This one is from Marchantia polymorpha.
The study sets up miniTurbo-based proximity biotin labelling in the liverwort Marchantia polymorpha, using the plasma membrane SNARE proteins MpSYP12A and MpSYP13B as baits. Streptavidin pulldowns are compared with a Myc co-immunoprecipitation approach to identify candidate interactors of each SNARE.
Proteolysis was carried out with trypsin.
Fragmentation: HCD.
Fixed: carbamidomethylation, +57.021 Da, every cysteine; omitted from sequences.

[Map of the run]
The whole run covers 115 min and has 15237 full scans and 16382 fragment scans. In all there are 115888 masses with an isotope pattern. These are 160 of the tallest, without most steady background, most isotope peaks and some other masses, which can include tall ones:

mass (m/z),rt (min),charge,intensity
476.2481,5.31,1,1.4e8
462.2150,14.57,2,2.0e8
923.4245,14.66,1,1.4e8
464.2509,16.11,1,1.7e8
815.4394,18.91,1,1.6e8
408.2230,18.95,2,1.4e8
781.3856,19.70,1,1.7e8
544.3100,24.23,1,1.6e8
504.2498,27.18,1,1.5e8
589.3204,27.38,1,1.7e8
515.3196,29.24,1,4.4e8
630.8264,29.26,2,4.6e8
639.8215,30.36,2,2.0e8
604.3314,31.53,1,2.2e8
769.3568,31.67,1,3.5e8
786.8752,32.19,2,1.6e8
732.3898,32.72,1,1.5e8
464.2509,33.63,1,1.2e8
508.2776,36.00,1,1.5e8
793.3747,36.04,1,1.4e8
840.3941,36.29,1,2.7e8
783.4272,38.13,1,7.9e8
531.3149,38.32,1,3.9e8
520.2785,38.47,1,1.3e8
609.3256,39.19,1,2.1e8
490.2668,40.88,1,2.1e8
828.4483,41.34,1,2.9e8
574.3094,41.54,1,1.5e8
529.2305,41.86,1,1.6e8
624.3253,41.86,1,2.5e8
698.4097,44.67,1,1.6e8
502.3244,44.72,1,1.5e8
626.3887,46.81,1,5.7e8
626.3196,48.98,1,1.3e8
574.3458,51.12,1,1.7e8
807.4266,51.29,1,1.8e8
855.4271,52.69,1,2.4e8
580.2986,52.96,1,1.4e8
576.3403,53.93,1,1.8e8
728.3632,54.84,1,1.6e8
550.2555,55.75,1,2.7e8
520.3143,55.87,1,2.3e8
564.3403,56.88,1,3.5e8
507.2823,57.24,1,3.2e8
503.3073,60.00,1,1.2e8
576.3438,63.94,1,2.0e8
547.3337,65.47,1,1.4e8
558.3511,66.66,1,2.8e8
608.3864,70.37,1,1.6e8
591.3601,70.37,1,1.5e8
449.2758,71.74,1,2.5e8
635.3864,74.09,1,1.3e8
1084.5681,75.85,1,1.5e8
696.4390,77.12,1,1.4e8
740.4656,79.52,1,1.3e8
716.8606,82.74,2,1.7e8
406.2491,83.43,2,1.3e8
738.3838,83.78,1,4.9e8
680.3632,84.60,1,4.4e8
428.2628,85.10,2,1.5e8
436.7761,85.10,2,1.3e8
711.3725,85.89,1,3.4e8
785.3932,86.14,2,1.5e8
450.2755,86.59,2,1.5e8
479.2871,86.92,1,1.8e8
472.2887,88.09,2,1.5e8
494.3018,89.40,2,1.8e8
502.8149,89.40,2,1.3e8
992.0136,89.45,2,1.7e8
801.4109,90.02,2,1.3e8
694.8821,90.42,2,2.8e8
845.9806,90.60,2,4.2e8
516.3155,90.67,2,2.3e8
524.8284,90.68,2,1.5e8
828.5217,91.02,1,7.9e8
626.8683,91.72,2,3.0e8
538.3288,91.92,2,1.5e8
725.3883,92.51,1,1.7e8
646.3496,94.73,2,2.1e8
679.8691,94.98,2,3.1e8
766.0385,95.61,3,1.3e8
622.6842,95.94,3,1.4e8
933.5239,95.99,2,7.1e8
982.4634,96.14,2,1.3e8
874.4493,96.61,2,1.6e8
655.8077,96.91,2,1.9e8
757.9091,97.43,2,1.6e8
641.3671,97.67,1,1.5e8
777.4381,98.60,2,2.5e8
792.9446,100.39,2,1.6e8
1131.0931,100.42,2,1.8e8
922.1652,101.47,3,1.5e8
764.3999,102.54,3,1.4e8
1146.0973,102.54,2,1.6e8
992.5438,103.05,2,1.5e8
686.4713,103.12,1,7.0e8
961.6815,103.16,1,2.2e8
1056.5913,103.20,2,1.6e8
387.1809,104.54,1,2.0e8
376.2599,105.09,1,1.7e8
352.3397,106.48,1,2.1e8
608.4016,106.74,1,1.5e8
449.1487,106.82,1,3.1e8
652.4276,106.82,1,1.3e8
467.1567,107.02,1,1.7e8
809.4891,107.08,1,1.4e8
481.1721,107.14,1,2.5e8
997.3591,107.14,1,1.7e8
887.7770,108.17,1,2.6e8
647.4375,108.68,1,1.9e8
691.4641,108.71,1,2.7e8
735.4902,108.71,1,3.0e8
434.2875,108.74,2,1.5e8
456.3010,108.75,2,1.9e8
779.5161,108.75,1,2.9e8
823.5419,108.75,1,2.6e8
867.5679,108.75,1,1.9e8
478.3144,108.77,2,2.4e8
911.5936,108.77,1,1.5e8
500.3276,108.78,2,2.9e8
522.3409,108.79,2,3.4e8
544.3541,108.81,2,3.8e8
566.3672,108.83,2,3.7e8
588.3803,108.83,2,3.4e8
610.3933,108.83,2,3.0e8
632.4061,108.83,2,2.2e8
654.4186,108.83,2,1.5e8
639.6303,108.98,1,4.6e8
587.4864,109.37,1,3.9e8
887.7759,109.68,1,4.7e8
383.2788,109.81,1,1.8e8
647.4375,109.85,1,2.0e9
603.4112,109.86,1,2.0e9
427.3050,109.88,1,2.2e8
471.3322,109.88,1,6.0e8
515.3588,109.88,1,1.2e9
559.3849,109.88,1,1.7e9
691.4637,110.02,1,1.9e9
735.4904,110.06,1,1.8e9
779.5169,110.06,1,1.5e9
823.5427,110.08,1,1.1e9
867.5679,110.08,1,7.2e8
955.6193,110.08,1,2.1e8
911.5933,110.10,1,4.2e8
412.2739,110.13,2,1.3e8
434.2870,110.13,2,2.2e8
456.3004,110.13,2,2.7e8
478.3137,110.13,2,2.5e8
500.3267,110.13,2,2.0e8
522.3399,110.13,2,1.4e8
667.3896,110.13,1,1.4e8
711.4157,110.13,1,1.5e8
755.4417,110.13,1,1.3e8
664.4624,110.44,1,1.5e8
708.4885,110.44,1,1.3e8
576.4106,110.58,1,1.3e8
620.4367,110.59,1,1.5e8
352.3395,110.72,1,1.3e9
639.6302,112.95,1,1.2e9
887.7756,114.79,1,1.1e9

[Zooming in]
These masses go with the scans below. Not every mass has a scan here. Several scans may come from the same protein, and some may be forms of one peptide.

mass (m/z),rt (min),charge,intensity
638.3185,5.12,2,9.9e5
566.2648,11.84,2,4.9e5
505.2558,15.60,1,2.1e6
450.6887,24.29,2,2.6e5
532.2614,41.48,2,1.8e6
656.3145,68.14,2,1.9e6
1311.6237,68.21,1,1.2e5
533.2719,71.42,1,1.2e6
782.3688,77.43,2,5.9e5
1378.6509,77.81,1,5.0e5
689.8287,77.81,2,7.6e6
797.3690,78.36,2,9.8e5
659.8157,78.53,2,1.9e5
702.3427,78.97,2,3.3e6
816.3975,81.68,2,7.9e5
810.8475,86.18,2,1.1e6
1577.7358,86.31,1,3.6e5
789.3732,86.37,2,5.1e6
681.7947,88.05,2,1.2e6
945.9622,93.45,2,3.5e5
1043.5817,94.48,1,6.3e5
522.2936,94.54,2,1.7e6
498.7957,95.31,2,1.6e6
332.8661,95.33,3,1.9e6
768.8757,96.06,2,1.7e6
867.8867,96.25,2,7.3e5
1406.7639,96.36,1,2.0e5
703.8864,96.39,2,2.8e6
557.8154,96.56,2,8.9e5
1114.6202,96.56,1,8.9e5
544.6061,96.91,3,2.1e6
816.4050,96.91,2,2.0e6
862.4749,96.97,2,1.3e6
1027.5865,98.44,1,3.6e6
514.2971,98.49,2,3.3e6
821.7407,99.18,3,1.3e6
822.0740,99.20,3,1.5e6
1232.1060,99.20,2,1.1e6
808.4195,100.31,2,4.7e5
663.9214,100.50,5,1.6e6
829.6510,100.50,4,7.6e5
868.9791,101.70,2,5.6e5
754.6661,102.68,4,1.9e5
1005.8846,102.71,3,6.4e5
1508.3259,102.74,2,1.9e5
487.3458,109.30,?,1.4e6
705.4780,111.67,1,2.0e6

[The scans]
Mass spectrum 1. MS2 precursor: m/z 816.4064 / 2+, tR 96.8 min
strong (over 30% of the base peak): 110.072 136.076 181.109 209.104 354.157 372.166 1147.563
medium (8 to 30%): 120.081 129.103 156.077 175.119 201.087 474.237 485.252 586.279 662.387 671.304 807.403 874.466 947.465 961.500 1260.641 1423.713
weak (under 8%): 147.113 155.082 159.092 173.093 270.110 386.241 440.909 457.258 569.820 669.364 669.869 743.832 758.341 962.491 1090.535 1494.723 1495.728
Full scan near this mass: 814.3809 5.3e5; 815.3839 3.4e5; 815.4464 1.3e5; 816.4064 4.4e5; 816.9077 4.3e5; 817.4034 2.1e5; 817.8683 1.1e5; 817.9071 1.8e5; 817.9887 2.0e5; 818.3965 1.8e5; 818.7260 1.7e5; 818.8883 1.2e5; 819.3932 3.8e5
Peptide call: HAYLGESPDSSSIIR (confident)
Source protein: RRM domain-containing protein (AXG93_4324s1470, A0A176W012)
What each peak is: {"175.119": "y1", "662.387": "y6", "874.466": "y8", "961.500": "y9", "1090.535": "y10", "1147.563": "y11", "1260.641": "y12", "1423.713": "y13", "1494.723": "y14", "209.104": "b2", "372.166": "b3", "485.252": "b4", "671.304": "b6", "758.341": "b7", "354.157": "b3-H2O", "181.109": "a2", "457.258": "a4", "807.403": "prec-H2O++", "110.072": "imm H", "136.076": "imm Y", "1495.728": "y14 isotope"}

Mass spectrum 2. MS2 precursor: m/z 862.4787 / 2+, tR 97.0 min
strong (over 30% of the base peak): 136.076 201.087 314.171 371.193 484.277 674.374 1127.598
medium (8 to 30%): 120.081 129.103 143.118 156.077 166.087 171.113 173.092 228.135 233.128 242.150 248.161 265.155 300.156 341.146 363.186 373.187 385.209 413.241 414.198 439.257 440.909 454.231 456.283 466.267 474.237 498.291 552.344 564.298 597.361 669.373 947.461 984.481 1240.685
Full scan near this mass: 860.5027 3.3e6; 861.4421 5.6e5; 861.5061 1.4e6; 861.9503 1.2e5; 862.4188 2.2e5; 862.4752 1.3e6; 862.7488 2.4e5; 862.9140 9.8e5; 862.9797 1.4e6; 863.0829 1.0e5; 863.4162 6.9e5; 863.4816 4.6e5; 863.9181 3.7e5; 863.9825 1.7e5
Peptide call: AVAELIPNELPTIDTK (confident)
Source protein: Clathrin light chain (AXG93_3661s1410, A0A176VMV7)
What each peak is: {"248.161": "y2", "363.186": "y3", "674.374": "y6", "1127.598": "y10", "564.298": "y10++", "1240.685": "y11", "171.113": "b2", "242.150": "b3", "371.193": "b4", "484.277": "b5", "597.361": "b6", "129.103": "y1-H2O", "466.267": "b5-H2O", "143.118": "a2", "456.283": "a5", "173.092": "int. AE-CO", "201.087": "int. AE", "300.156": "int. VAE", "314.171": "int. AEL", "341.146": "int. PNE", "413.241": "int. VAEL", "454.231": "int. IPNE"}

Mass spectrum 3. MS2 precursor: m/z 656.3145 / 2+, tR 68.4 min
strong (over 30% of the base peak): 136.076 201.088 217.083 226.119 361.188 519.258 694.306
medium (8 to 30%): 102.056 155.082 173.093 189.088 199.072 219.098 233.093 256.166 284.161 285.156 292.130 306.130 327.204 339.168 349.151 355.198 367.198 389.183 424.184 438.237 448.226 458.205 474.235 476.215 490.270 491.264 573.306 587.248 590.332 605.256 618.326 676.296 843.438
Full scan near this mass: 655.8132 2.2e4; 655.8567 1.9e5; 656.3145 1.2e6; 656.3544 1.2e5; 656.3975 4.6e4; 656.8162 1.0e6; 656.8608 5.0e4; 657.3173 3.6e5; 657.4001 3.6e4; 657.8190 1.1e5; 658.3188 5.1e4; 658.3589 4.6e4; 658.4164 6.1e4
Peptide call: VAYQGVPGAYSEA (fairly confident)
Source protein: arogenate dehydratase (AXG93_868s1220, A0A176VK31)
What each peak is: {"219.098": "y2", "306.130": "y3", "694.306": "y7", "519.258": "b5", "618.326": "b6", "843.438": "b9", "201.088": "y2-H2O", "676.296": "y7-H2O", "491.264": "a5", "590.332": "a6", "155.082": "int. PG", "189.088": "int. SE-CO", "199.072": "int. SE-H2O", "217.083": "int. SE", "226.119": "int. PGA", "285.156": "int. QGV", "292.130": "int. YQ", "349.151": "int. YQG", "389.183": "int. PGAY", "476.215": "int. PGAYS", "605.256": "int. PGAYSE", "102.056": "imm E", "136.076": "imm Y"}

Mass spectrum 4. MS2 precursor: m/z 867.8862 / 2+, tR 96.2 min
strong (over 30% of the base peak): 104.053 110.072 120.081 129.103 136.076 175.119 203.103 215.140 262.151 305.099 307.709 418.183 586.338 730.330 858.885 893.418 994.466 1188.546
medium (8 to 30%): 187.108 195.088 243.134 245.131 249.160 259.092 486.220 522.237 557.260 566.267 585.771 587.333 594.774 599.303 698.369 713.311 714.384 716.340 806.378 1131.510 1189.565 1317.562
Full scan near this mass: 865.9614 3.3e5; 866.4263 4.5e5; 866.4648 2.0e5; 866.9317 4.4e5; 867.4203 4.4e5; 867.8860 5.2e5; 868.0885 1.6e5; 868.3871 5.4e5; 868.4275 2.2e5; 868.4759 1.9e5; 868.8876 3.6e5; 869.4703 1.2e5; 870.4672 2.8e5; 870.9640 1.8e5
Peptide call: [Acetyl]-MMLEGHTSGNIMESR (confident)
Source protein: RRM domain-containing protein (AXG93_4324s1470, A0A176W012)
What each peak is: {"175.119": "y1", "262.151": "y2", "522.237": "y4", "806.378": "y7", "893.418": "y8", "994.466": "y9", "1131.510": "y10", "566.267": "y10++", "1188.546": "y11", "594.774": "y11++", "305.099": "b2", "418.183": "b3", "557.260": "y10-H2O++", "585.771": "y11-H2O++", "858.885": "prec-H2O++", "195.088": "int. GH", "215.140": "int. LE-CO", "243.134": "int. LE", "245.131": "int. ML", "104.053": "imm M", "110.072": "imm H"}

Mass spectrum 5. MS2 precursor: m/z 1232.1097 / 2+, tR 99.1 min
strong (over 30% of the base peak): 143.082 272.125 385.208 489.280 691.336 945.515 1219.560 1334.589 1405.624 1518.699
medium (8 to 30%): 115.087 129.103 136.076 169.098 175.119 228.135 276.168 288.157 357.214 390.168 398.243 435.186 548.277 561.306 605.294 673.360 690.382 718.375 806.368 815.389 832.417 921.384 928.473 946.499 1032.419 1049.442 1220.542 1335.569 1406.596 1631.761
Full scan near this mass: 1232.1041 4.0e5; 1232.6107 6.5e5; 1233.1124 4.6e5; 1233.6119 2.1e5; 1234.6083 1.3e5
Peptide call: AAEIYGLNILADGIQDDSDNVTR (confident)
Source protein: arogenate dehydratase (AXG93_868s1220, A0A176VK31)
What each peak is: {"175.119": "y1", "276.168": "y2", "489.280": "y4", "691.336": "y6", "806.368": "y7", "921.384": "y8", "1049.442": "y9", "1219.560": "y11", "1334.589": "y12", "1405.624": "y13", "1518.699": "y14", "1631.761": "y15", "143.082": "b2", "272.125": "b3", "385.208": "b4", "548.277": "b5", "605.294": "b6", "718.375": "b7", "832.417": "b8", "945.515": "b9", "1032.419": "y9-NH3", "815.389": "b8-NH3", "928.473": "b9-NH3", "115.087": "a2", "357.214": "a4", "690.382": "a7", "228.135": "int. LN", "398.243": "int. GLNI", "136.076": "imm Y"}

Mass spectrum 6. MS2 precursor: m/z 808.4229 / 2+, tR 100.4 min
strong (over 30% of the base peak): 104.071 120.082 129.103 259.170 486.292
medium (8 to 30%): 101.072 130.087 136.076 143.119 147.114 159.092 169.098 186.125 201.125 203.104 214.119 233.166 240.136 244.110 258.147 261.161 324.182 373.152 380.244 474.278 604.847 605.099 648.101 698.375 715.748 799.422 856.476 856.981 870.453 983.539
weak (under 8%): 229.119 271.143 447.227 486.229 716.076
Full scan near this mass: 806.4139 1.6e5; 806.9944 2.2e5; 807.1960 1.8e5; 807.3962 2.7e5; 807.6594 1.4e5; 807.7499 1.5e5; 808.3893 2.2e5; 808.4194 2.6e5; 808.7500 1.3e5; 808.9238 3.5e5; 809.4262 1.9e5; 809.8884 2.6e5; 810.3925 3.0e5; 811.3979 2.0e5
Peptide call: WGEFILATPDPLEK (confident)
Source protein: Uncharacterized protein (Mp_7g12790, A0AAF6BYX3)
What each peak is: {"147.114": "y1", "486.292": "y4", "698.375": "y6", "799.422": "y7", "870.453": "y8", "983.539": "y9", "244.110": "b2", "373.152": "b3", "129.103": "y1-H2O", "130.087": "y1-NH3", "258.147": "y2-H2O", "447.227": "int. GEFI", "120.082": "imm F", "159.092": "imm W"}

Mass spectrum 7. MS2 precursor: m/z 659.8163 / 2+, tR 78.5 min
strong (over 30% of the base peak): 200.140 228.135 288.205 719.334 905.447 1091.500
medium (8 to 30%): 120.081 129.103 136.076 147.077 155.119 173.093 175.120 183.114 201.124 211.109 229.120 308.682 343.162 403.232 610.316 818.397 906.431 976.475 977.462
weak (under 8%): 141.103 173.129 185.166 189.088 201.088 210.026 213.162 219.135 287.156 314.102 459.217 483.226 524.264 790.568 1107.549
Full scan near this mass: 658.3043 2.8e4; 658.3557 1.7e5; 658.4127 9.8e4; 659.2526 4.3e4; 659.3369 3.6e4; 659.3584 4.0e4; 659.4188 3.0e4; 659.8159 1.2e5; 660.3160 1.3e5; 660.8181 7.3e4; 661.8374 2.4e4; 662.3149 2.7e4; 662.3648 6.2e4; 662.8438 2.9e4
Peptide call: NLDASVSNDDLR (confident)
Source protein: RRM domain-containing protein (AXG93_4324s1470, A0A176W012)
What each peak is: {"175.120": "y1", "288.205": "y2", "403.232": "y3", "719.334": "y6", "818.397": "y7", "976.475": "y9", "1091.500": "y10", "228.135": "b2", "343.162": "b3", "211.109": "b2-NH3", "483.226": "b5-H2O", "200.140": "a2", "201.124": "int. LD-CO", "229.120": "int. LD"}

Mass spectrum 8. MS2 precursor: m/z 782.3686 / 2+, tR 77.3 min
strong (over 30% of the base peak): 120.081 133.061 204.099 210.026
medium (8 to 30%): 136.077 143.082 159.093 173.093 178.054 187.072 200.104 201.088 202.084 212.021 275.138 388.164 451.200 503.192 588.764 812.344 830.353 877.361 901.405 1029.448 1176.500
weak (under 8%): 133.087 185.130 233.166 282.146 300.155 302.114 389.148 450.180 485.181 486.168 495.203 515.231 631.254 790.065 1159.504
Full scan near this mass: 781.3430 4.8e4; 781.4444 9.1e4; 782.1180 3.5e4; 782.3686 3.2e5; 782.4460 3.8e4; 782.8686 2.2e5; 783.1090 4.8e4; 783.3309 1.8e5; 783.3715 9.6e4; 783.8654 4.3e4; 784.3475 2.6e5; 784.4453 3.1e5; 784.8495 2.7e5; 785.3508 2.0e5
Peptide call: EAVDDTAGAAQFIAAN (confident)
Source protein: arogenate dehydratase (AXG93_868s1220, A0A176VK31)
What each peak is: {"133.061": "y1", "204.099": "y2", "275.138": "y3", "201.088": "b2", "300.155": "b3", "631.254": "b6", "830.353": "b9", "901.405": "b10", "1029.448": "b11", "1176.500": "b12", "187.072": "y2-NH3", "282.146": "b3-H2O", "812.344": "b9-H2O", "1159.504": "b12-NH3", "173.093": "a2", "143.082": "int. AA", "185.130": "int. IA", "200.104": "int. AQ", "120.081": "imm F"}

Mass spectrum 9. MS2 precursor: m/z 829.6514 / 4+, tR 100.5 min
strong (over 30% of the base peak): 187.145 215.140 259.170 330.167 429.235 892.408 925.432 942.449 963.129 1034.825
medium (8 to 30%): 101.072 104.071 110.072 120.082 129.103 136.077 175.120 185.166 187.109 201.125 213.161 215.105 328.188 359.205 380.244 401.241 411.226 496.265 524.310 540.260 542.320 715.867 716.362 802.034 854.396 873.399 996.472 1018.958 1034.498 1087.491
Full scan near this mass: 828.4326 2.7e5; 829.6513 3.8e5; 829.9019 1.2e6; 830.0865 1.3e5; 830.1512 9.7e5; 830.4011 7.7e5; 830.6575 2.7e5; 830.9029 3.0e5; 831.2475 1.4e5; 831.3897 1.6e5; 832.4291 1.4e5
Peptide call: TLDVLVGGSATQHGGSNAAGSVAGEHPYGEHPSR (fairly confident)
Source protein: RRM domain-containing protein (AXG93_4324s1470, A0A176W012)
What each peak is: {"175.120": "y1", "359.205": "y3", "496.265": "y4", "942.449": "y8", "540.260": "y9++", "1018.958": "y21++", "1087.491": "y22++", "854.396": "y26+++", "873.399": "y27+++", "892.408": "y28+++", "925.432": "y29+++", "963.129": "y30+++", "1034.498": "y32+++", "215.140": "b2", "330.167": "b3", "429.235": "b4", "542.320": "b5", "411.226": "b4-H2O", "524.310": "b5-H2O", "187.145": "a2", "401.241": "a4", "185.166": "int. VL-CO", "187.109": "int. SV", "213.161": "int. VL", "215.105": "int. DV", "328.188": "int. LDV", "101.072": "imm Q", "110.072": "imm H", "136.077": "imm Y", "1034.825": "y32+++ isotope"}

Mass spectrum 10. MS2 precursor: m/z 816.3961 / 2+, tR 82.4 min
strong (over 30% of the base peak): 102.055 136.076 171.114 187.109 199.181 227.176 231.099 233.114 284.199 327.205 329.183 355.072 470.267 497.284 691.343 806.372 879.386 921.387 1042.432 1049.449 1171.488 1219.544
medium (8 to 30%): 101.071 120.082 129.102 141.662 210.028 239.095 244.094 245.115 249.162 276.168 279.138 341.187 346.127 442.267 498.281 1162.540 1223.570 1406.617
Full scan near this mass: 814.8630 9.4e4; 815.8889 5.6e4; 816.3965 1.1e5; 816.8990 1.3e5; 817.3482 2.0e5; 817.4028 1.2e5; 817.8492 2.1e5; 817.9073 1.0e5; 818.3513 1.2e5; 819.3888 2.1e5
Compared with scan 5, the neutral mass is about 831.43 Da lighter. Recurring here: that scan's y2, y6, y7, y8, y9 and y11.
Peptide call: ILADGIQDDSDNVTR (confident)
Source protein: arogenate dehydratase (AXG93_868s1220, A0A176VK31)
What each peak is: {"276.168": "y2", "691.343": "y6", "806.372": "y7", "921.387": "y8", "1049.449": "y9", "1162.540": "y10", "1219.544": "y11", "227.176": "b2", "470.267": "b5", "199.181": "a2", "442.267": "a5", "244.094": "int. ADG", "101.071": "imm Q"}

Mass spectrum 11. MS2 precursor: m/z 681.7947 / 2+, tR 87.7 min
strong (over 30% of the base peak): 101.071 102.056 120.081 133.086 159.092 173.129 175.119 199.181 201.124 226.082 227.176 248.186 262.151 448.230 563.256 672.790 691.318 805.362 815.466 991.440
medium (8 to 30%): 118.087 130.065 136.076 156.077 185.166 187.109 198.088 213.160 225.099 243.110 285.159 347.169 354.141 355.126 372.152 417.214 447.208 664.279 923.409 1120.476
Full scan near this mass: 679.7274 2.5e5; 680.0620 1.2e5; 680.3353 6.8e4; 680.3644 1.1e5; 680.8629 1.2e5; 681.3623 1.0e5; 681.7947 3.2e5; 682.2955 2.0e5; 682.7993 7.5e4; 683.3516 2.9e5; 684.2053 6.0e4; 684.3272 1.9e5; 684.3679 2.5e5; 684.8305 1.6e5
Peptide call: QNEWNQDWSR (confident)
Source protein: RRM domain-containing protein (AXG93_4324s1470, A0A176W012)
What each peak is: {"175.119": "y1", "262.151": "y2", "448.230": "y3", "563.256": "y4", "691.318": "y5", "805.362": "y6", "991.440": "y7", "1120.476": "y8", "243.110": "b2", "372.152": "b3", "225.099": "b2-H2O", "226.082": "b2-NH3", "354.141": "b3-H2O", "355.126": "b3-NH3", "101.071": "a1", "672.790": "prec-H2O++", "102.056": "imm E", "159.092": "imm W"}

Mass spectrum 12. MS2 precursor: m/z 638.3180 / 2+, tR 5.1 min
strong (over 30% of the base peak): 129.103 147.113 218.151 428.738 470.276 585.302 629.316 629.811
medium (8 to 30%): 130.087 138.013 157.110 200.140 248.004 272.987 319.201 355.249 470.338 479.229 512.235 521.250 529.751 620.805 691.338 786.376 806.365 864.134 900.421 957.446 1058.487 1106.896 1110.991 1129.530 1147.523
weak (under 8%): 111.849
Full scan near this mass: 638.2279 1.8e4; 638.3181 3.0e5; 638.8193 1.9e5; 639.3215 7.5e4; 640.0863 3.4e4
Peptide call: RVVDDSNNGTAK (confident)
Source protein: arogenate dehydratase (AXG93_868s1220, A0A176VK31)
What each peak is: {"147.113": "y1", "218.151": "y2", "319.201": "y3", "691.338": "y7", "806.365": "y8", "355.249": "b3", "470.276": "b4", "585.302": "b5", "786.376": "b7", "900.421": "b8", "957.446": "b9", "479.229": "b9++", "1058.487": "b10", "529.751": "b10++", "1129.530": "b11", "129.103": "y1-H2O", "130.087": "y1-NH3", "200.140": "y2-H2O", "629.316": "prec-H2O++", "629.811": "prec-NH3++"}

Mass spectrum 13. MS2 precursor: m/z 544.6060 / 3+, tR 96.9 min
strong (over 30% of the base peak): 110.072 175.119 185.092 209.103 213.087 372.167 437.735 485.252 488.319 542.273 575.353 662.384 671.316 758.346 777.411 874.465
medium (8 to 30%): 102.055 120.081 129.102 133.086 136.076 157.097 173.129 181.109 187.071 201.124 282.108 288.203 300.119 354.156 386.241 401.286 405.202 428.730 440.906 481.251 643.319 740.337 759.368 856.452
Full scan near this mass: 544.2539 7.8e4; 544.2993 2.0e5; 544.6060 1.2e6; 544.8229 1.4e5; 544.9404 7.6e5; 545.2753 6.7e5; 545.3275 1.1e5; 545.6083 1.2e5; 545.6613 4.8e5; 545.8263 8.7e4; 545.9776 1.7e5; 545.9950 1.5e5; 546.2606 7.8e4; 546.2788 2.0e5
Same neutral mass as scan 1, in a different charge state and at about the same time. The peaks in common include that scan's b2, b3, b4, b6, b7, y1, y6 and y8.
Peptide call: HAYLGESPDSSSIIR (confident)
Source protein: RRM domain-containing protein (AXG93_4324s1470, A0A176W012)
What each peak is: {"175.119": "y1", "288.203": "y2", "401.286": "y3", "488.319": "y4", "575.353": "y5", "662.384": "y6", "777.411": "y7", "874.465": "y8", "437.735": "y8++", "481.251": "y9++", "209.103": "b2", "372.167": "b3", "485.252": "b4", "542.273": "b5", "671.316": "b6", "758.346": "b7", "856.452": "y8-H2O", "428.730": "y8-H2O++", "354.156": "b3-H2O", "740.337": "b7-H2O", "181.109": "a2", "643.319": "a6", "157.097": "int. SP-CO", "173.129": "int. SI-CO", "185.092": "int. SP", "187.071": "int. GE", "201.124": "int. SI", "213.087": "int. PD", "282.108": "int. SPD-H2O", "300.119": "int. SPD", "102.055": "imm E", "110.072": "imm H", "136.076": "imm Y"}

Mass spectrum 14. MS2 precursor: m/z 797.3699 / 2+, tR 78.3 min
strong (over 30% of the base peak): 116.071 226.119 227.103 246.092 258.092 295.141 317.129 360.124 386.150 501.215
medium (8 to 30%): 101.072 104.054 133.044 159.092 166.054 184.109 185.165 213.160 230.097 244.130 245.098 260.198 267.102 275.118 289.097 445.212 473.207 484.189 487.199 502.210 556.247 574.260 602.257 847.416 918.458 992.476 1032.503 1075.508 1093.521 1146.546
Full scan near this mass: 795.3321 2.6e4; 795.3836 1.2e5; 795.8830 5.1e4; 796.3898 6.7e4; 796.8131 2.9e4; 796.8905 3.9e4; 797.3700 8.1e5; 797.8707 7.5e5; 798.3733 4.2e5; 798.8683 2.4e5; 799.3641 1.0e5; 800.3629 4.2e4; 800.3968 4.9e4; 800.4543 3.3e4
Peptide call: VLGSYPM[Oxidation]DITPCQP (fairly confident)
Source protein: arogenate dehydratase (AXG93_868s1220, A0A176VK31)
What each peak is: {"116.071": "y1", "244.130": "y2", "501.215": "y4", "602.257": "y5", "213.160": "b2", "992.476": "b9", "1093.521": "b10", "226.119": "y2-H2O", "227.103": "y2-NH3", "386.150": "y3-H2O", "484.189": "y4-NH3", "1075.508": "b10-H2O", "185.165": "a2", "360.124": "int. PM[Oxidation]D", "473.207": "int. PM[Oxidation]DI", "487.199": "int. TPCQ", "574.260": "int. PM[Oxidation]DIT", "101.072": "imm Q", "104.054": "imm M", "133.044": "imm C(cam)"}
Apparently also in the isolation window: MNAMNNASENAADLK, 2+, precursor 797.35. Ions: b2 246.092, y2 260.198, b3 317.129, y8 847.416, y9 918.458, y10 1032.503, y11 1146.546

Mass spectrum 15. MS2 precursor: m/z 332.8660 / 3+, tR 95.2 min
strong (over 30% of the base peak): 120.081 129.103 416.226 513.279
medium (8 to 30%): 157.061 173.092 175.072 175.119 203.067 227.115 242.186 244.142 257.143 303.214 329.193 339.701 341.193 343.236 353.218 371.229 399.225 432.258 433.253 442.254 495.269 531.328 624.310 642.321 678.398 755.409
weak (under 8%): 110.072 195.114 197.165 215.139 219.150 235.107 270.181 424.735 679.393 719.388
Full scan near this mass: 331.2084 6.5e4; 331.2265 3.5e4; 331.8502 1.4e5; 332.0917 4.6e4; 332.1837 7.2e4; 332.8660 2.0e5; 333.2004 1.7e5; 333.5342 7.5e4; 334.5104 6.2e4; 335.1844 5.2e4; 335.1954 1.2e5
Peptide call: IKLEPSRPG (confident)
Source protein: RRM domain-containing protein (AXG93_4324s1470, A0A176W012)
What each peak is: {"173.092": "y2", "329.193": "y3", "416.226": "y4", "513.279": "y5", "257.143": "y5++", "642.321": "y6", "755.409": "y7", "442.254": "y8++", "242.186": "b2", "495.269": "y5-H2O", "624.310": "y6-H2O", "433.253": "y8-H2O++", "244.142": "int. SR", "341.193": "int. PSR", "353.218": "int. KLE-H2O", "371.229": "int. KLE"}

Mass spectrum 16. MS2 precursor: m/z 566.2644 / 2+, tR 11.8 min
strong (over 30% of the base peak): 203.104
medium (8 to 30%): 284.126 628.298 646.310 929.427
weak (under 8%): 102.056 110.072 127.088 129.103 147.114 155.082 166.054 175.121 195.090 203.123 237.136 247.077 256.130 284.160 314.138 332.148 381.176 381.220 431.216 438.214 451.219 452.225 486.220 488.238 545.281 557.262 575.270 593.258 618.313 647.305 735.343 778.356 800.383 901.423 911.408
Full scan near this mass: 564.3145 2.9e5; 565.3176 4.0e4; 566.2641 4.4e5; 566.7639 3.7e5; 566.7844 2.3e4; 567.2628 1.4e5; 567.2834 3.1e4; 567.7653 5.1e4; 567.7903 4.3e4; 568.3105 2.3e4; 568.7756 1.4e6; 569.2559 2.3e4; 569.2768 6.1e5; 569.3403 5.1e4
Peptide call: GHHVGSAPGEPS (confident)
Source protein: RRM domain-containing protein (AXG93_4324s1470, A0A176W012)
What each peak is: {"203.104": "y2", "486.220": "y5", "557.262": "y6", "195.090": "b2", "332.148": "b3", "431.216": "b4", "488.238": "b5", "575.270": "b6", "646.310": "b7", "800.383": "b9", "929.427": "b10", "314.138": "b3-H2O", "628.298": "b7-H2O", "911.408": "b10-H2O", "618.313": "a7", "127.088": "int. PG-CO", "155.082": "int. PG", "237.136": "int. HV", "256.130": "int. SAP", "284.126": "int. PGE", "381.176": "int. PGEP", "102.056": "imm E", "110.072": "imm H"}

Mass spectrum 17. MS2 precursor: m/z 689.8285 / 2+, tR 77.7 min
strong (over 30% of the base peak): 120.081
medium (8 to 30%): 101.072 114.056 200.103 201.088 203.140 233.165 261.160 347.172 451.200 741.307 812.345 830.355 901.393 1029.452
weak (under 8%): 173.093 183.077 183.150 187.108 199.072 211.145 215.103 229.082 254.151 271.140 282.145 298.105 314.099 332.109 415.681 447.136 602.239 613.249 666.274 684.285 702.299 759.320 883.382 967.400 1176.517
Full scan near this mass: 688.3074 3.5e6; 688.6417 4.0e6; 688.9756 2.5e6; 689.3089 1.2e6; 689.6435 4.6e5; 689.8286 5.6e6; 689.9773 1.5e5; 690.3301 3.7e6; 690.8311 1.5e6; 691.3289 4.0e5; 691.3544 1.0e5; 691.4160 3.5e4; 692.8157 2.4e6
Compared with scan 8, this peptide measures about 185.08 Da lighter. Shared peaks include that scan's b2, b9, b10, b11 and b12.
Peptide call: EAVDDTAGAAQFIA (confident)
Source protein: arogenate dehydratase (AXG93_868s1220, A0A176VK31)
What each peak is: {"203.140": "y2", "201.088": "b2", "702.299": "b7", "759.320": "b8", "830.355": "b9", "901.393": "b10", "1029.452": "b11", "1176.517": "b12", "183.077": "b2-H2O", "282.145": "b3-H2O", "613.249": "b6-H2O", "684.285": "b7-H2O", "741.307": "b8-H2O", "812.345": "b9-H2O", "883.382": "b10-H2O", "173.093": "a2", "187.108": "int. VD-CO", "200.103": "int. AQ", "215.103": "int. VD", "233.165": "int. FI-CO", "261.160": "int. FI", "271.140": "int. AAQ", "314.099": "int. DDT-H2O", "332.109": "int. DDT", "347.172": "int. AQF", "101.072": "imm Q", "120.081": "imm F"}

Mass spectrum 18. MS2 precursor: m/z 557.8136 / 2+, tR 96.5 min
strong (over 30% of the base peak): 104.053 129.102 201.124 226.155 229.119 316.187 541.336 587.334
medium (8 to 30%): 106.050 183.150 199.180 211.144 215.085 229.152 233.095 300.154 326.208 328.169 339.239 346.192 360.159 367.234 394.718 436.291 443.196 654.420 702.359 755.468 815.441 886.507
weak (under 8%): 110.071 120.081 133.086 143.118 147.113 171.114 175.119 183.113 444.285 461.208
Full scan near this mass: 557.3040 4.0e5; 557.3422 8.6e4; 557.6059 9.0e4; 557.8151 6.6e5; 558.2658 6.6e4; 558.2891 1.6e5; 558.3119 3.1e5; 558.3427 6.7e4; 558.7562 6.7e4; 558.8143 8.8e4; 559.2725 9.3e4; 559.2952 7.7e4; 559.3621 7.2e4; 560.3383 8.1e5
Peptide call: DLMTLPKPLS (confident)
Source protein: arogenate dehydratase (AXG93_868s1220, A0A176VK31)
What each peak is: {"106.050": "y1", "316.187": "y3", "444.285": "y4", "541.336": "y5", "654.420": "y6", "755.468": "y7", "886.507": "y8", "229.119": "b2", "360.159": "b3", "461.208": "b4", "443.196": "b4-H2O", "201.124": "a2", "183.150": "int. LP-CO", "211.144": "int. LP", "215.085": "int. MT-H2O", "226.155": "int. PK", "233.095": "int. MT", "339.239": "int. LPK", "436.291": "int. LPKP", "104.053": "imm M"}

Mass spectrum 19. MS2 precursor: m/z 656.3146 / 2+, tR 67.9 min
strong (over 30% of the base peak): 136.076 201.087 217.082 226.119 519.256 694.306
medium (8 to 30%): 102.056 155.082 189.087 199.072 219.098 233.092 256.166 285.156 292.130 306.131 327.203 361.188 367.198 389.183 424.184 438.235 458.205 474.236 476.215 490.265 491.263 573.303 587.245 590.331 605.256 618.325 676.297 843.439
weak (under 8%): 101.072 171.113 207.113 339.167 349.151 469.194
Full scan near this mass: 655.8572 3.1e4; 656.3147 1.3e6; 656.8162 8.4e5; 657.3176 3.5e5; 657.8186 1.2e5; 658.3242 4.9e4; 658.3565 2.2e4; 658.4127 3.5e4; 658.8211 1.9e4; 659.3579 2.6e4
Same precursor as scan 3. Recurring here: scan 3's b5, b6, b9, y2, y3 and y7.
Peptide call: VAYQGVPGAYSEA (confident)
Source protein: arogenate dehydratase (AXG93_868s1220, A0A176VK31)
What each peak is: {"219.098": "y2", "306.131": "y3", "469.194": "y4", "694.306": "y7", "171.113": "b2", "519.256": "b5", "618.325": "b6", "843.439": "b9", "201.087": "y2-H2O", "676.297": "y7-H2O", "491.263": "a5", "590.331": "a6", "155.082": "int. PG", "189.087": "int. SE-CO", "199.072": "int. SE-H2O", "217.082": "int. SE", "226.119": "int. PGA", "285.156": "int. QGV", "292.130": "int. YQ", "349.151": "int. YQG", "389.183": "int. PGAY", "476.215": "int. PGAYS", "605.256": "int. PGAYSE", "101.072": "imm Q", "102.056": "imm E", "136.076": "imm Y"}

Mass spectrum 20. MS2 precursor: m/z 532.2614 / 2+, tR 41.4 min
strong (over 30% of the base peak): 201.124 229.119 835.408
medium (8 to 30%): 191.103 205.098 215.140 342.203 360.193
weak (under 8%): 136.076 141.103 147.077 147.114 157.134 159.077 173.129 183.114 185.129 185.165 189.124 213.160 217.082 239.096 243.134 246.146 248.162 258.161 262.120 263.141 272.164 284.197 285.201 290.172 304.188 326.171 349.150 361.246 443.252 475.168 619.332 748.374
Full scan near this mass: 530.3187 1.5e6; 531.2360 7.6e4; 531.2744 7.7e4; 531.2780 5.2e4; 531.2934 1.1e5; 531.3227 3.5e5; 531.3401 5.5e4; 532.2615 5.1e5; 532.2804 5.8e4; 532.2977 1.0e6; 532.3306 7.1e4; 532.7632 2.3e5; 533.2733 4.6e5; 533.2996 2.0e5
Peptide call: DLSEEELTK (confident)
Source protein: 30S ribosomal protein S13, chloroplastic (Mp_1g18230, A0AAF6ARH4)
What each peak is: {"147.114": "y1", "248.162": "y2", "361.246": "y3", "619.332": "y5", "748.374": "y6", "835.408": "y7", "229.119": "b2", "201.124": "a2", "215.140": "int. LT", "217.082": "int. SE", "243.134": "int. EL", "475.168": "int. SEEE"}

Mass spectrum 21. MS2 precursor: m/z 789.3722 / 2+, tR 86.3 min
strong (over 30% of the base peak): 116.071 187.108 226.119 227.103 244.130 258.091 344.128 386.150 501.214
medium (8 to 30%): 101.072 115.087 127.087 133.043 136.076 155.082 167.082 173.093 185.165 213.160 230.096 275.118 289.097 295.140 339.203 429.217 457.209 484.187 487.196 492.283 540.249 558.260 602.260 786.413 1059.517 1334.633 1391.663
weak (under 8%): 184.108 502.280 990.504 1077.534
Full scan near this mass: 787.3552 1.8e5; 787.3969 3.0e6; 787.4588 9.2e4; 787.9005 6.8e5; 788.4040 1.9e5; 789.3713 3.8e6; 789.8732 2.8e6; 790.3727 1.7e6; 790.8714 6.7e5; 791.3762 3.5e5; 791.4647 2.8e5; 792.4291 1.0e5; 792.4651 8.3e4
Against scan 14, the neutral mass is about 16.00 Da lighter. The peaks in common include that scan's b2, y1, y2, y4 and y5. Moved by the same mass: scan 14's b10 to 1077.534.
Peptide call: VLGSYPMDITPCQP (fairly confident)
Source protein: arogenate dehydratase (AXG93_868s1220, A0A176VK31)
What each peak is: {"116.071": "y1", "244.130": "y2", "501.214": "y4", "602.260": "y5", "213.160": "b2", "1077.534": "b10", "226.119": "y2-H2O", "227.103": "y2-NH3", "386.150": "y3-H2O", "484.187": "y4-NH3", "339.203": "b4-H2O", "1059.517": "b10-H2O", "185.165": "a2", "344.128": "int. PMD", "457.209": "int. PMDI", "487.196": "int. TPCQ", "558.260": "int. PMDIT", "101.072": "imm Q", "133.043": "imm C(cam)", "136.076": "imm Y"}

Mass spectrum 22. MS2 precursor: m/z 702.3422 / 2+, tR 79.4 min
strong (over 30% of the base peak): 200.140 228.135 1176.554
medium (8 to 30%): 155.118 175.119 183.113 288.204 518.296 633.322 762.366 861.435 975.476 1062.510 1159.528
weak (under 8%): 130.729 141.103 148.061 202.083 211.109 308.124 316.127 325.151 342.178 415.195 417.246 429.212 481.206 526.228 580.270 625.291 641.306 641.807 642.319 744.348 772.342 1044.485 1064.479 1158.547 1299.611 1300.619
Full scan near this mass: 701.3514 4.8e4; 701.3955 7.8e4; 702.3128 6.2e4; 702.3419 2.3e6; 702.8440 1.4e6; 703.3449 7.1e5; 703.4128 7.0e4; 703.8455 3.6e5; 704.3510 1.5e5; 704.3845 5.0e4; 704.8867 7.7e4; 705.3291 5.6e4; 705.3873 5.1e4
Peptide call: NINSNVEDTELR (confident)
Source protein: RRM domain-containing protein (AXG93_4324s1470, A0A176W012)
What each peak is: {"175.119": "y1", "288.204": "y2", "417.246": "y3", "518.296": "y4", "633.322": "y5", "762.366": "y6", "861.435": "y7", "975.476": "y8", "1062.510": "y9", "1176.554": "y10", "228.135": "b2", "342.178": "b3", "429.212": "b4", "642.319": "b6", "744.348": "y6-H2O", "1158.547": "y10-H2O", "1159.528": "y10-NH3", "580.270": "y10-NH3++", "211.109": "b2-NH3", "325.151": "b3-NH3", "526.228": "b5-NH3", "625.291": "b6-NH3", "200.140": "a2", "202.083": "int. NS", "316.127": "int. NSN", "415.195": "int. NSNV"}

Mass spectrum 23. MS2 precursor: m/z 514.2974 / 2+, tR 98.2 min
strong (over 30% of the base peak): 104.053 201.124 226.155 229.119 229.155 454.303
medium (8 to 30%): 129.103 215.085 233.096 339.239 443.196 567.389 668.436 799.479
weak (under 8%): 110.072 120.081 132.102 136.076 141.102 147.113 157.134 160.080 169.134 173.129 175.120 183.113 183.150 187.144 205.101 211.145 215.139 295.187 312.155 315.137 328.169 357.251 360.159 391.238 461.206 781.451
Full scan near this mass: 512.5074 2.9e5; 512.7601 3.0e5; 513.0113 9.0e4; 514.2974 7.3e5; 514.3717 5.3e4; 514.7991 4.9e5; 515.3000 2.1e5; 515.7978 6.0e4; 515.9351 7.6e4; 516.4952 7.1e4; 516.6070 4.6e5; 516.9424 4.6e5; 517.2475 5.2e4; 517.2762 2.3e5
Against scan 18, the neutral mass is about 87.03 Da lighter. Recurring here: scan 18's b2, b3 and b4. Moved by the same mass: scan 18's y3 to 229.155 (y2 here), y4 to 357.251 (y3 here), y5 to 454.303 (y4 here), y6 to 567.389 (y5 here), y7 to 668.436 (y6 here).
Peptide call: DLMTLPKPL (confident)
Source protein: arogenate dehydratase (AXG93_868s1220, A0A176VK31)
What each peak is: {"132.102": "y1", "229.155": "y2", "357.251": "y3", "454.303": "y4", "567.389": "y5", "668.436": "y6", "799.479": "y7", "229.119": "b2", "360.159": "b3", "461.206": "b4", "211.145": "y2-H2O", "339.239": "y3-H2O", "391.238": "y7-H2O++", "443.196": "b4-H2O", "201.124": "a2", "187.144": "int. TL-CO", "205.101": "int. MT-CO", "215.085": "int. MT-H2O", "215.139": "int. TL", "226.155": "int. PK", "233.096": "int. MT", "104.053": "imm M"}

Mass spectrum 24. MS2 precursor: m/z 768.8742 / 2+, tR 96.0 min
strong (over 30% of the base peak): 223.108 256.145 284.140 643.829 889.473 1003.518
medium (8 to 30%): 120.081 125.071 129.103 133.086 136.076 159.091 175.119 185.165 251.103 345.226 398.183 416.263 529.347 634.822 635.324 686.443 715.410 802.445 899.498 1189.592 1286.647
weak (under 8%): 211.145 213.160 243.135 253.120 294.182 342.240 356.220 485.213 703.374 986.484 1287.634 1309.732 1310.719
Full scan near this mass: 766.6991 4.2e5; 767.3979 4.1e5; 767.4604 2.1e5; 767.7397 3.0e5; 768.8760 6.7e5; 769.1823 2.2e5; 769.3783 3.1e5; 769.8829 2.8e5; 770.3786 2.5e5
Peptide call: SYPWNSSGEIAGLR (confident)
Source protein: RRM domain-containing protein (AXG93_4324s1470, A0A176W012)
What each peak is: {"175.119": "y1", "345.226": "y3", "416.263": "y4", "529.347": "y5", "715.410": "y7", "802.445": "y8", "889.473": "y9", "1003.518": "y10", "1189.592": "y11", "1286.647": "y12", "643.829": "y12++", "251.103": "b2", "986.484": "y10-NH3", "634.822": "y12-H2O++", "223.108": "a2", "243.135": "int. EI", "256.145": "int. PW-CO", "284.140": "int. PW", "398.183": "int. PWN", "485.213": "int. PWNS", "136.076": "imm Y", "159.091": "imm W"}

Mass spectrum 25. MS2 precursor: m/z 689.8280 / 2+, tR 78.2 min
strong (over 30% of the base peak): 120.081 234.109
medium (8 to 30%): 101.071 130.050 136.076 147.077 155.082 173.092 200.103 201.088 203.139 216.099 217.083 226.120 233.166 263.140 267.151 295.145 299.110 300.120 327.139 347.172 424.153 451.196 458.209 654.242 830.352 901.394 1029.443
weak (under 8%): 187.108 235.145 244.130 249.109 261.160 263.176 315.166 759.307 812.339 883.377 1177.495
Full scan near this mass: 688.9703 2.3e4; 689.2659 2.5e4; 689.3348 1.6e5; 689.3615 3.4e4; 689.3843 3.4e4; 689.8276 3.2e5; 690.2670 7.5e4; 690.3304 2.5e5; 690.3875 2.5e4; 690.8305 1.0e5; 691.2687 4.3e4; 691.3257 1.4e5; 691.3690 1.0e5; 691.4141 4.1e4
The same precursor as scan 17. The peaks in common include that scan's b2, b8, b9, b10, b11 and y2.
Peptide call: EAVDDTAGAAQFIA (fairly confident)
Source protein: arogenate dehydratase (AXG93_868s1220, A0A176VK31)
What each peak is: {"203.139": "y2", "201.088": "b2", "759.307": "b8", "830.352": "b9", "901.394": "b10", "1029.443": "b11", "812.339": "b9-H2O", "883.377": "b10-H2O", "173.092": "a2", "200.103": "int. AGA", "347.172": "int. AQF", "101.071": "imm Q", "120.081": "imm F"}

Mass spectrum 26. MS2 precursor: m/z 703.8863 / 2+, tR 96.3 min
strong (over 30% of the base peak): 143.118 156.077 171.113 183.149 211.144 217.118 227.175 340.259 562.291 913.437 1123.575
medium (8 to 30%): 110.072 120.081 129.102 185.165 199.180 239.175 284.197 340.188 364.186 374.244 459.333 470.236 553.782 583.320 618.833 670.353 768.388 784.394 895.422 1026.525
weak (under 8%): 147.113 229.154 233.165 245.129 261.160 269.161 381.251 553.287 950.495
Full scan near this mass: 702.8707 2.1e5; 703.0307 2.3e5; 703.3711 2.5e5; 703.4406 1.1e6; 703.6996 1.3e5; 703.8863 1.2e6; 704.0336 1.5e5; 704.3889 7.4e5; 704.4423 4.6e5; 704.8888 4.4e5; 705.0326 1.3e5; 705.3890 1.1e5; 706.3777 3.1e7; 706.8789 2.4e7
Peptide call: AVLPIENSLGGSIH (confident)
Source protein: arogenate dehydratase (AXG93_868s1220, A0A176VK31)
What each peak is: {"156.077": "y1", "269.161": "y2", "470.236": "y5", "583.320": "y6", "670.353": "y7", "784.394": "y8", "913.437": "y9", "1026.525": "y10", "1123.575": "y11", "562.291": "y11++", "618.833": "y12++", "171.113": "b2", "284.197": "b3", "381.251": "b4", "895.422": "y9-H2O", "553.287": "y11-H2O++", "553.782": "y11-NH3++", "143.118": "a2", "183.149": "int. LP-CO", "211.144": "int. LP", "340.188": "int. PIE", "110.072": "imm H"}

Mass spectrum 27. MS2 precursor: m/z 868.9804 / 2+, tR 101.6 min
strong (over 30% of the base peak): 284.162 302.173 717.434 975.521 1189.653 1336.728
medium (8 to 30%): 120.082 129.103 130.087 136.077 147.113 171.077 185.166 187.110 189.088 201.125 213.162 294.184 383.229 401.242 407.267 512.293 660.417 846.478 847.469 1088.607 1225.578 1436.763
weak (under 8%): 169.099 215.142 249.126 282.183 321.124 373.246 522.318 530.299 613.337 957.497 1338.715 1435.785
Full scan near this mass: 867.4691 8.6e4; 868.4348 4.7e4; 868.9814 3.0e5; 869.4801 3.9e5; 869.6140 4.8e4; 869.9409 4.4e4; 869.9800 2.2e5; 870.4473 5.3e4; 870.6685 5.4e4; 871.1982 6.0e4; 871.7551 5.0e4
Peptide call: TSIVFTLEEGPGVLFK (confident)
Source protein: arogenate dehydratase (AXG93_868s1220, A0A176VK31)
What each peak is: {"147.113": "y1", "294.184": "y2", "407.267": "y3", "660.417": "y6", "717.434": "y7", "846.478": "y8", "975.521": "y9", "1088.607": "y10", "1189.653": "y11", "1336.728": "y12", "1435.785": "y13", "189.088": "b2", "302.173": "b3", "401.242": "b4", "129.103": "y1-H2O", "130.087": "y1-NH3", "171.077": "b2-H2O", "284.162": "b3-H2O", "383.229": "b4-H2O", "530.299": "b5-H2O", "373.246": "a4", "185.166": "int. IV-CO", "201.125": "int. SI", "213.162": "int. IV", "215.142": "int. TL", "249.126": "int. FT", "120.082": "imm F"}

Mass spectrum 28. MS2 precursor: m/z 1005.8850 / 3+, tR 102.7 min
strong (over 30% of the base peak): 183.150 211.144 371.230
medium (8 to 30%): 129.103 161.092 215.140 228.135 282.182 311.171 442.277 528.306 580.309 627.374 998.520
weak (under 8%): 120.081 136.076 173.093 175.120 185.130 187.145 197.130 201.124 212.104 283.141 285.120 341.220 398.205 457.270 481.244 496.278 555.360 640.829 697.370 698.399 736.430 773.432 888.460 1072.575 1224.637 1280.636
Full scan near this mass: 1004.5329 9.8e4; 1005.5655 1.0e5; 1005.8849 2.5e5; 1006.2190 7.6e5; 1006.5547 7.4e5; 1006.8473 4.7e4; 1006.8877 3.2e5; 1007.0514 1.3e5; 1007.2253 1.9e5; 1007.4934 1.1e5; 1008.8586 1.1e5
Peptide call: TLIEAVADNAPNAIINIISNPVNSTVPIAA (fairly confident)
Source protein: malate dehydrogenase (AXG93_3756s1060, A0A176VFG8)
What each peak is: {"161.092": "y2", "371.230": "y4", "215.140": "b2", "457.270": "b4", "528.306": "b5", "627.374": "b6", "998.520": "b10", "1280.636": "b13", "197.130": "b2-H2O", "187.145": "a2", "282.182": "int. PIA", "283.141": "int. NAP", "311.171": "int. NPV", "341.220": "int. IIN", "398.205": "int. SNPV"}

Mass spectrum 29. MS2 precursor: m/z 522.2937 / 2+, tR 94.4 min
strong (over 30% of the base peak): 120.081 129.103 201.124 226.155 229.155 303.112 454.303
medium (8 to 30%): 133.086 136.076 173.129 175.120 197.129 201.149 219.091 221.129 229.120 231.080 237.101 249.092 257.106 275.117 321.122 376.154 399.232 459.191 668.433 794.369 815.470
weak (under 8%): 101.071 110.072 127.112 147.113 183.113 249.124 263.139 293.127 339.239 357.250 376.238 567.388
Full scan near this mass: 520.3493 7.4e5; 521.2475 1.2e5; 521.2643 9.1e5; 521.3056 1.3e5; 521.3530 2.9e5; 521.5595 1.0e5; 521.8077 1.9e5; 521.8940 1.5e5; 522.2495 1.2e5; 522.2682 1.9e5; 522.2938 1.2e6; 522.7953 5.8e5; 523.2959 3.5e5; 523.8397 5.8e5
Relative to scan 23, the neutral mass is about 15.99 Da heavier. Shared peaks include scan 23's b2, y2, y3, y4, y5 and y6. Shifted by that mass: that scan's b3 to 376.154, y7 to 815.470.
Peptide call: DLM[Oxidation]TLPKPL (confident)
Source protein: arogenate dehydratase (AXG93_868s1220, A0A176VK31)
What each peak is: {"229.155": "y2", "357.250": "y3", "454.303": "y4", "567.388": "y5", "668.433": "y6", "815.470": "y7", "229.120": "b2", "376.154": "b3", "339.239": "y3-H2O", "399.232": "y7-H2O++", "459.191": "b4-H2O", "201.124": "a2"}

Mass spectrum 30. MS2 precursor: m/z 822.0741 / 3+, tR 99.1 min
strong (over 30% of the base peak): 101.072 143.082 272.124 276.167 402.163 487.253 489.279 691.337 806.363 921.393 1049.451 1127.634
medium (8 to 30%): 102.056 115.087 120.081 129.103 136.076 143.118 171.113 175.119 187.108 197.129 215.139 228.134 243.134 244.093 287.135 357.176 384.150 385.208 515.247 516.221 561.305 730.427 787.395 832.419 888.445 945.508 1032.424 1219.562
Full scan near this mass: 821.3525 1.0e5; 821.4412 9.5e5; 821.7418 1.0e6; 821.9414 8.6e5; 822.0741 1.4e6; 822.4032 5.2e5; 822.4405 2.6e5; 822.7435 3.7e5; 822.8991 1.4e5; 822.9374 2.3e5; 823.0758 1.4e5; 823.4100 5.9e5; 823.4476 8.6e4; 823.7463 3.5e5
Peptide call: AAEIYGLNILADGIQDDSDNVTR at M+1 (confident)
Source protein: arogenate dehydratase (AXG93_868s1220, A0A176VK31)
What each peak is: {"175.119": "y1", "276.167": "y2", "489.279": "y4", "691.337": "y6", "806.363": "y7", "921.393": "y8", "1049.451": "y9", "1219.562": "y11", "143.082": "b2", "272.124": "b3", "385.208": "b4", "832.419": "b8", "945.508": "b9", "1032.424": "y9-NH3", "516.221": "y9-H2O++", "115.087": "a2", "143.118": "int. GL-CO", "171.113": "int. GL", "215.139": "int. EI-CO", "228.134": "int. LN", "243.134": "int. EI", "244.093": "int. QD", "357.176": "int. IQD", "101.072": "imm Q", "102.056": "imm E", "136.076": "imm Y"}

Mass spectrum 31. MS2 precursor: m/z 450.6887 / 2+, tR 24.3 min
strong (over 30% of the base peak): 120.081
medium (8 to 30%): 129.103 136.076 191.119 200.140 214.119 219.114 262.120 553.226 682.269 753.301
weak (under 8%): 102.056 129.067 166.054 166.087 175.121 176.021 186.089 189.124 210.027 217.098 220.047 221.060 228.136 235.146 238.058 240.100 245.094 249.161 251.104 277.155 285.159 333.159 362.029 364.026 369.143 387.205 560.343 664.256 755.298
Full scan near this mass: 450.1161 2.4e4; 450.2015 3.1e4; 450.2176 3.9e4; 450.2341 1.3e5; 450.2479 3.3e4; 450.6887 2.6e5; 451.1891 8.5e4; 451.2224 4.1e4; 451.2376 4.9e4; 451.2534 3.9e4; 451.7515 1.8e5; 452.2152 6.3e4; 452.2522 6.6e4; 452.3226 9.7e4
Peptide call: FAESCMR (fairly confident)
Source protein: malate dehydrogenase (AXG93_3756s1060, A0A176VFG8)
What each peak is: {"175.121": "y1", "553.226": "y4", "682.269": "y5", "753.301": "y6", "219.114": "b2", "664.256": "y5-H2O", "191.119": "a2", "102.056": "imm E", "120.081": "imm F"}

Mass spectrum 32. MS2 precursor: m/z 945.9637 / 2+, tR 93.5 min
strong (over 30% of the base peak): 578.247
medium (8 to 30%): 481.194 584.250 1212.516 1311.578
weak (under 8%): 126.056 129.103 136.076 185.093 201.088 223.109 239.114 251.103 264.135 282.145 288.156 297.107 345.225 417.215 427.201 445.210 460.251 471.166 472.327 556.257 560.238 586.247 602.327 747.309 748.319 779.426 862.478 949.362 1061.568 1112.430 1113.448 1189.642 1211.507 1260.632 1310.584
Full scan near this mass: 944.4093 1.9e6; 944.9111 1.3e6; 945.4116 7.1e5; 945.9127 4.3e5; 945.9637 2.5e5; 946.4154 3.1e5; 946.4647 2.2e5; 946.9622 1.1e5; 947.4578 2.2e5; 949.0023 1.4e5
Relative to scan 8, this peptide measures about 327.19 Da heavier. Shared peaks include that scan's b2. Moved by the same mass: that scan's y1 to 460.251 (y4 here), y3 to 602.327 (y6 here).
Peptide call: EAVDDTAGAAQFIAAN[Deamidated]GLR (fairly confident)
Source protein: arogenate dehydratase (AXG93_868s1220, A0A176VK31)
What each peak is: {"345.225": "y3", "460.251": "y4", "602.327": "y6", "862.478": "y8", "1061.568": "y10", "1189.642": "y12", "201.088": "b2", "282.145": "b3-H2O"}

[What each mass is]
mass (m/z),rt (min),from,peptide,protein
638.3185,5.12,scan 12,RVVDDSNNGTAK,arogenate dehydratase (A0A176VK31)
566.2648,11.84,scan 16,GHHVGSAPGEPS,RRM domain-containing protein (A0A176W012)
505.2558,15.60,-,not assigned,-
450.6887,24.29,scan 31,FAESCMR,malate dehydrogenase (A0A176VFG8)
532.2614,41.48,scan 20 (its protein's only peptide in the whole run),DLSEEELTK,"30S ribosomal protein S13, chloroplastic (A0AAF6ARH4) (rests on one peptide)"
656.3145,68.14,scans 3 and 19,VAYQGVPGAYSEA,arogenate dehydratase (A0A176VK31)
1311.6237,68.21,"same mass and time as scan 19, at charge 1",VAYQGVPGAYSEA,arogenate dehydratase (A0A176VK31)
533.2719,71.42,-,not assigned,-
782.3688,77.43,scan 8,EAVDDTAGAAQFIAAN,arogenate dehydratase (A0A176VK31)
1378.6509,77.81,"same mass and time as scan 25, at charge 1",EAVDDTAGAAQFIA,arogenate dehydratase (A0A176VK31)
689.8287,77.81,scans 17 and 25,EAVDDTAGAAQFIA,arogenate dehydratase (A0A176VK31)
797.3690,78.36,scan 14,VLGSYPM[Oxidation]DITPCQP,arogenate dehydratase (A0A176VK31)
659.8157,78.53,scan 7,NLDASVSNDDLR,RRM domain-containing protein (A0A176W012)
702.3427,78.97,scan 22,NINSNVEDTELR,RRM domain-containing protein (A0A176W012)
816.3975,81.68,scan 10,ILADGIQDDSDNVTR,arogenate dehydratase (A0A176VK31)
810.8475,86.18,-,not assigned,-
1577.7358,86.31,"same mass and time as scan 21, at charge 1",VLGSYPMDITPCQP,arogenate dehydratase (A0A176VK31)
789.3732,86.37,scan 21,VLGSYPMDITPCQP,arogenate dehydratase (A0A176VK31)
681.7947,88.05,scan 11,QNEWNQDWSR,RRM domain-containing protein (A0A176W012)
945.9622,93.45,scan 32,EAVDDTAGAAQFIAAN[Deamidated]GLR,arogenate dehydratase (A0A176VK31)
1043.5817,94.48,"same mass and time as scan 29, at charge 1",DLM[Oxidation]TLPKPL,arogenate dehydratase (A0A176VK31)
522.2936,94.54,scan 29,DLM[Oxidation]TLPKPL,arogenate dehydratase (A0A176VK31)
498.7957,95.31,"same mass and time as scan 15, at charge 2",IKLEPSRPG,RRM domain-containing protein (A0A176W012)
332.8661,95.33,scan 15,IKLEPSRPG,RRM domain-containing protein (A0A176W012)
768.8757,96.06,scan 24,SYPWNSSGEIAGLR,RRM domain-containing protein (A0A176W012)
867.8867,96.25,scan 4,[Acetyl]-MMLEGHTSGNIMESR,RRM domain-containing protein (A0A176W012)
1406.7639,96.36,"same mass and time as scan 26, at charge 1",AVLPIENSLGGSIH,arogenate dehydratase (A0A176VK31)
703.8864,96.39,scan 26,AVLPIENSLGGSIH,arogenate dehydratase (A0A176VK31)
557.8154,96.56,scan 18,DLMTLPKPLS,arogenate dehydratase (A0A176VK31)
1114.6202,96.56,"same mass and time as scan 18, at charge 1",DLMTLPKPLS,arogenate dehydratase (A0A176VK31)
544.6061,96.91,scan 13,HAYLGESPDSSSIIR,RRM domain-containing protein (A0A176W012)
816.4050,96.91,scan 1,HAYLGESPDSSSIIR,RRM domain-containing protein (A0A176W012)
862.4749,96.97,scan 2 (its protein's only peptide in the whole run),AVAELIPNELPTIDTK,Clathrin light chain (A0A176VMV7) (rests on one peptide)
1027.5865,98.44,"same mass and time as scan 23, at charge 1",DLMTLPKPL,arogenate dehydratase (A0A176VK31)
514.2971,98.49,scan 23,DLMTLPKPL,arogenate dehydratase (A0A176VK31)
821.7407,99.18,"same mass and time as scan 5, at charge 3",AAEIYGLNILADGIQDDSDNVTR,arogenate dehydratase (A0A176VK31)
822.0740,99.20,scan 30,AAEIYGLNILADGIQDDSDNVTR at M+1,arogenate dehydratase (A0A176VK31)
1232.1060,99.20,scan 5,AAEIYGLNILADGIQDDSDNVTR,arogenate dehydratase (A0A176VK31)
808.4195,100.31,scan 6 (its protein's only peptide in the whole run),WGEFILATPDPLEK,Uncharacterized protein (A0AAF6BYX3) (rests on one peptide)
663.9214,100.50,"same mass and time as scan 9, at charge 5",TLDVLVGGSATQHGGSNAAGSVAGEHPYGEHPSR,RRM domain-containing protein (A0A176W012)
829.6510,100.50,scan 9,TLDVLVGGSATQHGGSNAAGSVAGEHPYGEHPSR,RRM domain-containing protein (A0A176W012)
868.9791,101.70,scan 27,TSIVFTLEEGPGVLFK,arogenate dehydratase (A0A176VK31)
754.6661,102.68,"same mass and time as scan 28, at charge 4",TLIEAVADNAPNAIINIISNPVNSTVPIAA,malate dehydrogenase (A0A176VFG8)
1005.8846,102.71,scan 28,TLIEAVADNAPNAIINIISNPVNSTVPIAA,malate dehydrogenase (A0A176VFG8)
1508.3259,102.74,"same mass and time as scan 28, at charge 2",TLIEAVADNAPNAIINIISNPVNSTVPIAA,malate dehydrogenase (A0A176VFG8)
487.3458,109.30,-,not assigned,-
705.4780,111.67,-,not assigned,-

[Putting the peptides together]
- Scans 1, 4, 7, 9, 11, 13, 15, 16, 22 and 24: 9 peptides of RRM domain-containing protein (AXG93_4324s1470, A0A176W012). These scans cover residues 1-15, 108-117, 141-154, 295-328, 334-345, 366-377, 426-434, 705-716 and 722-736 of its 1025 residues.
- Scans 3, 5, 8, 10, 12, 14, 17, 18, 19, 21, 23, 25, 26, 27, 29, 30 and 32: 12 peptides of arogenate dehydratase (AXG93_868s1220, A0A176VK31). These scans cover residues 125-134, 150-162, 194-207, 268-286, 296-318, 337-352, 418-429 and 464-477 of its 477 residues.
- Scans 28 and 31: 2 peptides of malate dehydrogenase (AXG93_3756s1060, A0A176VFG8). These scans cover residues 237-266 and 372-378 of its 457 residues.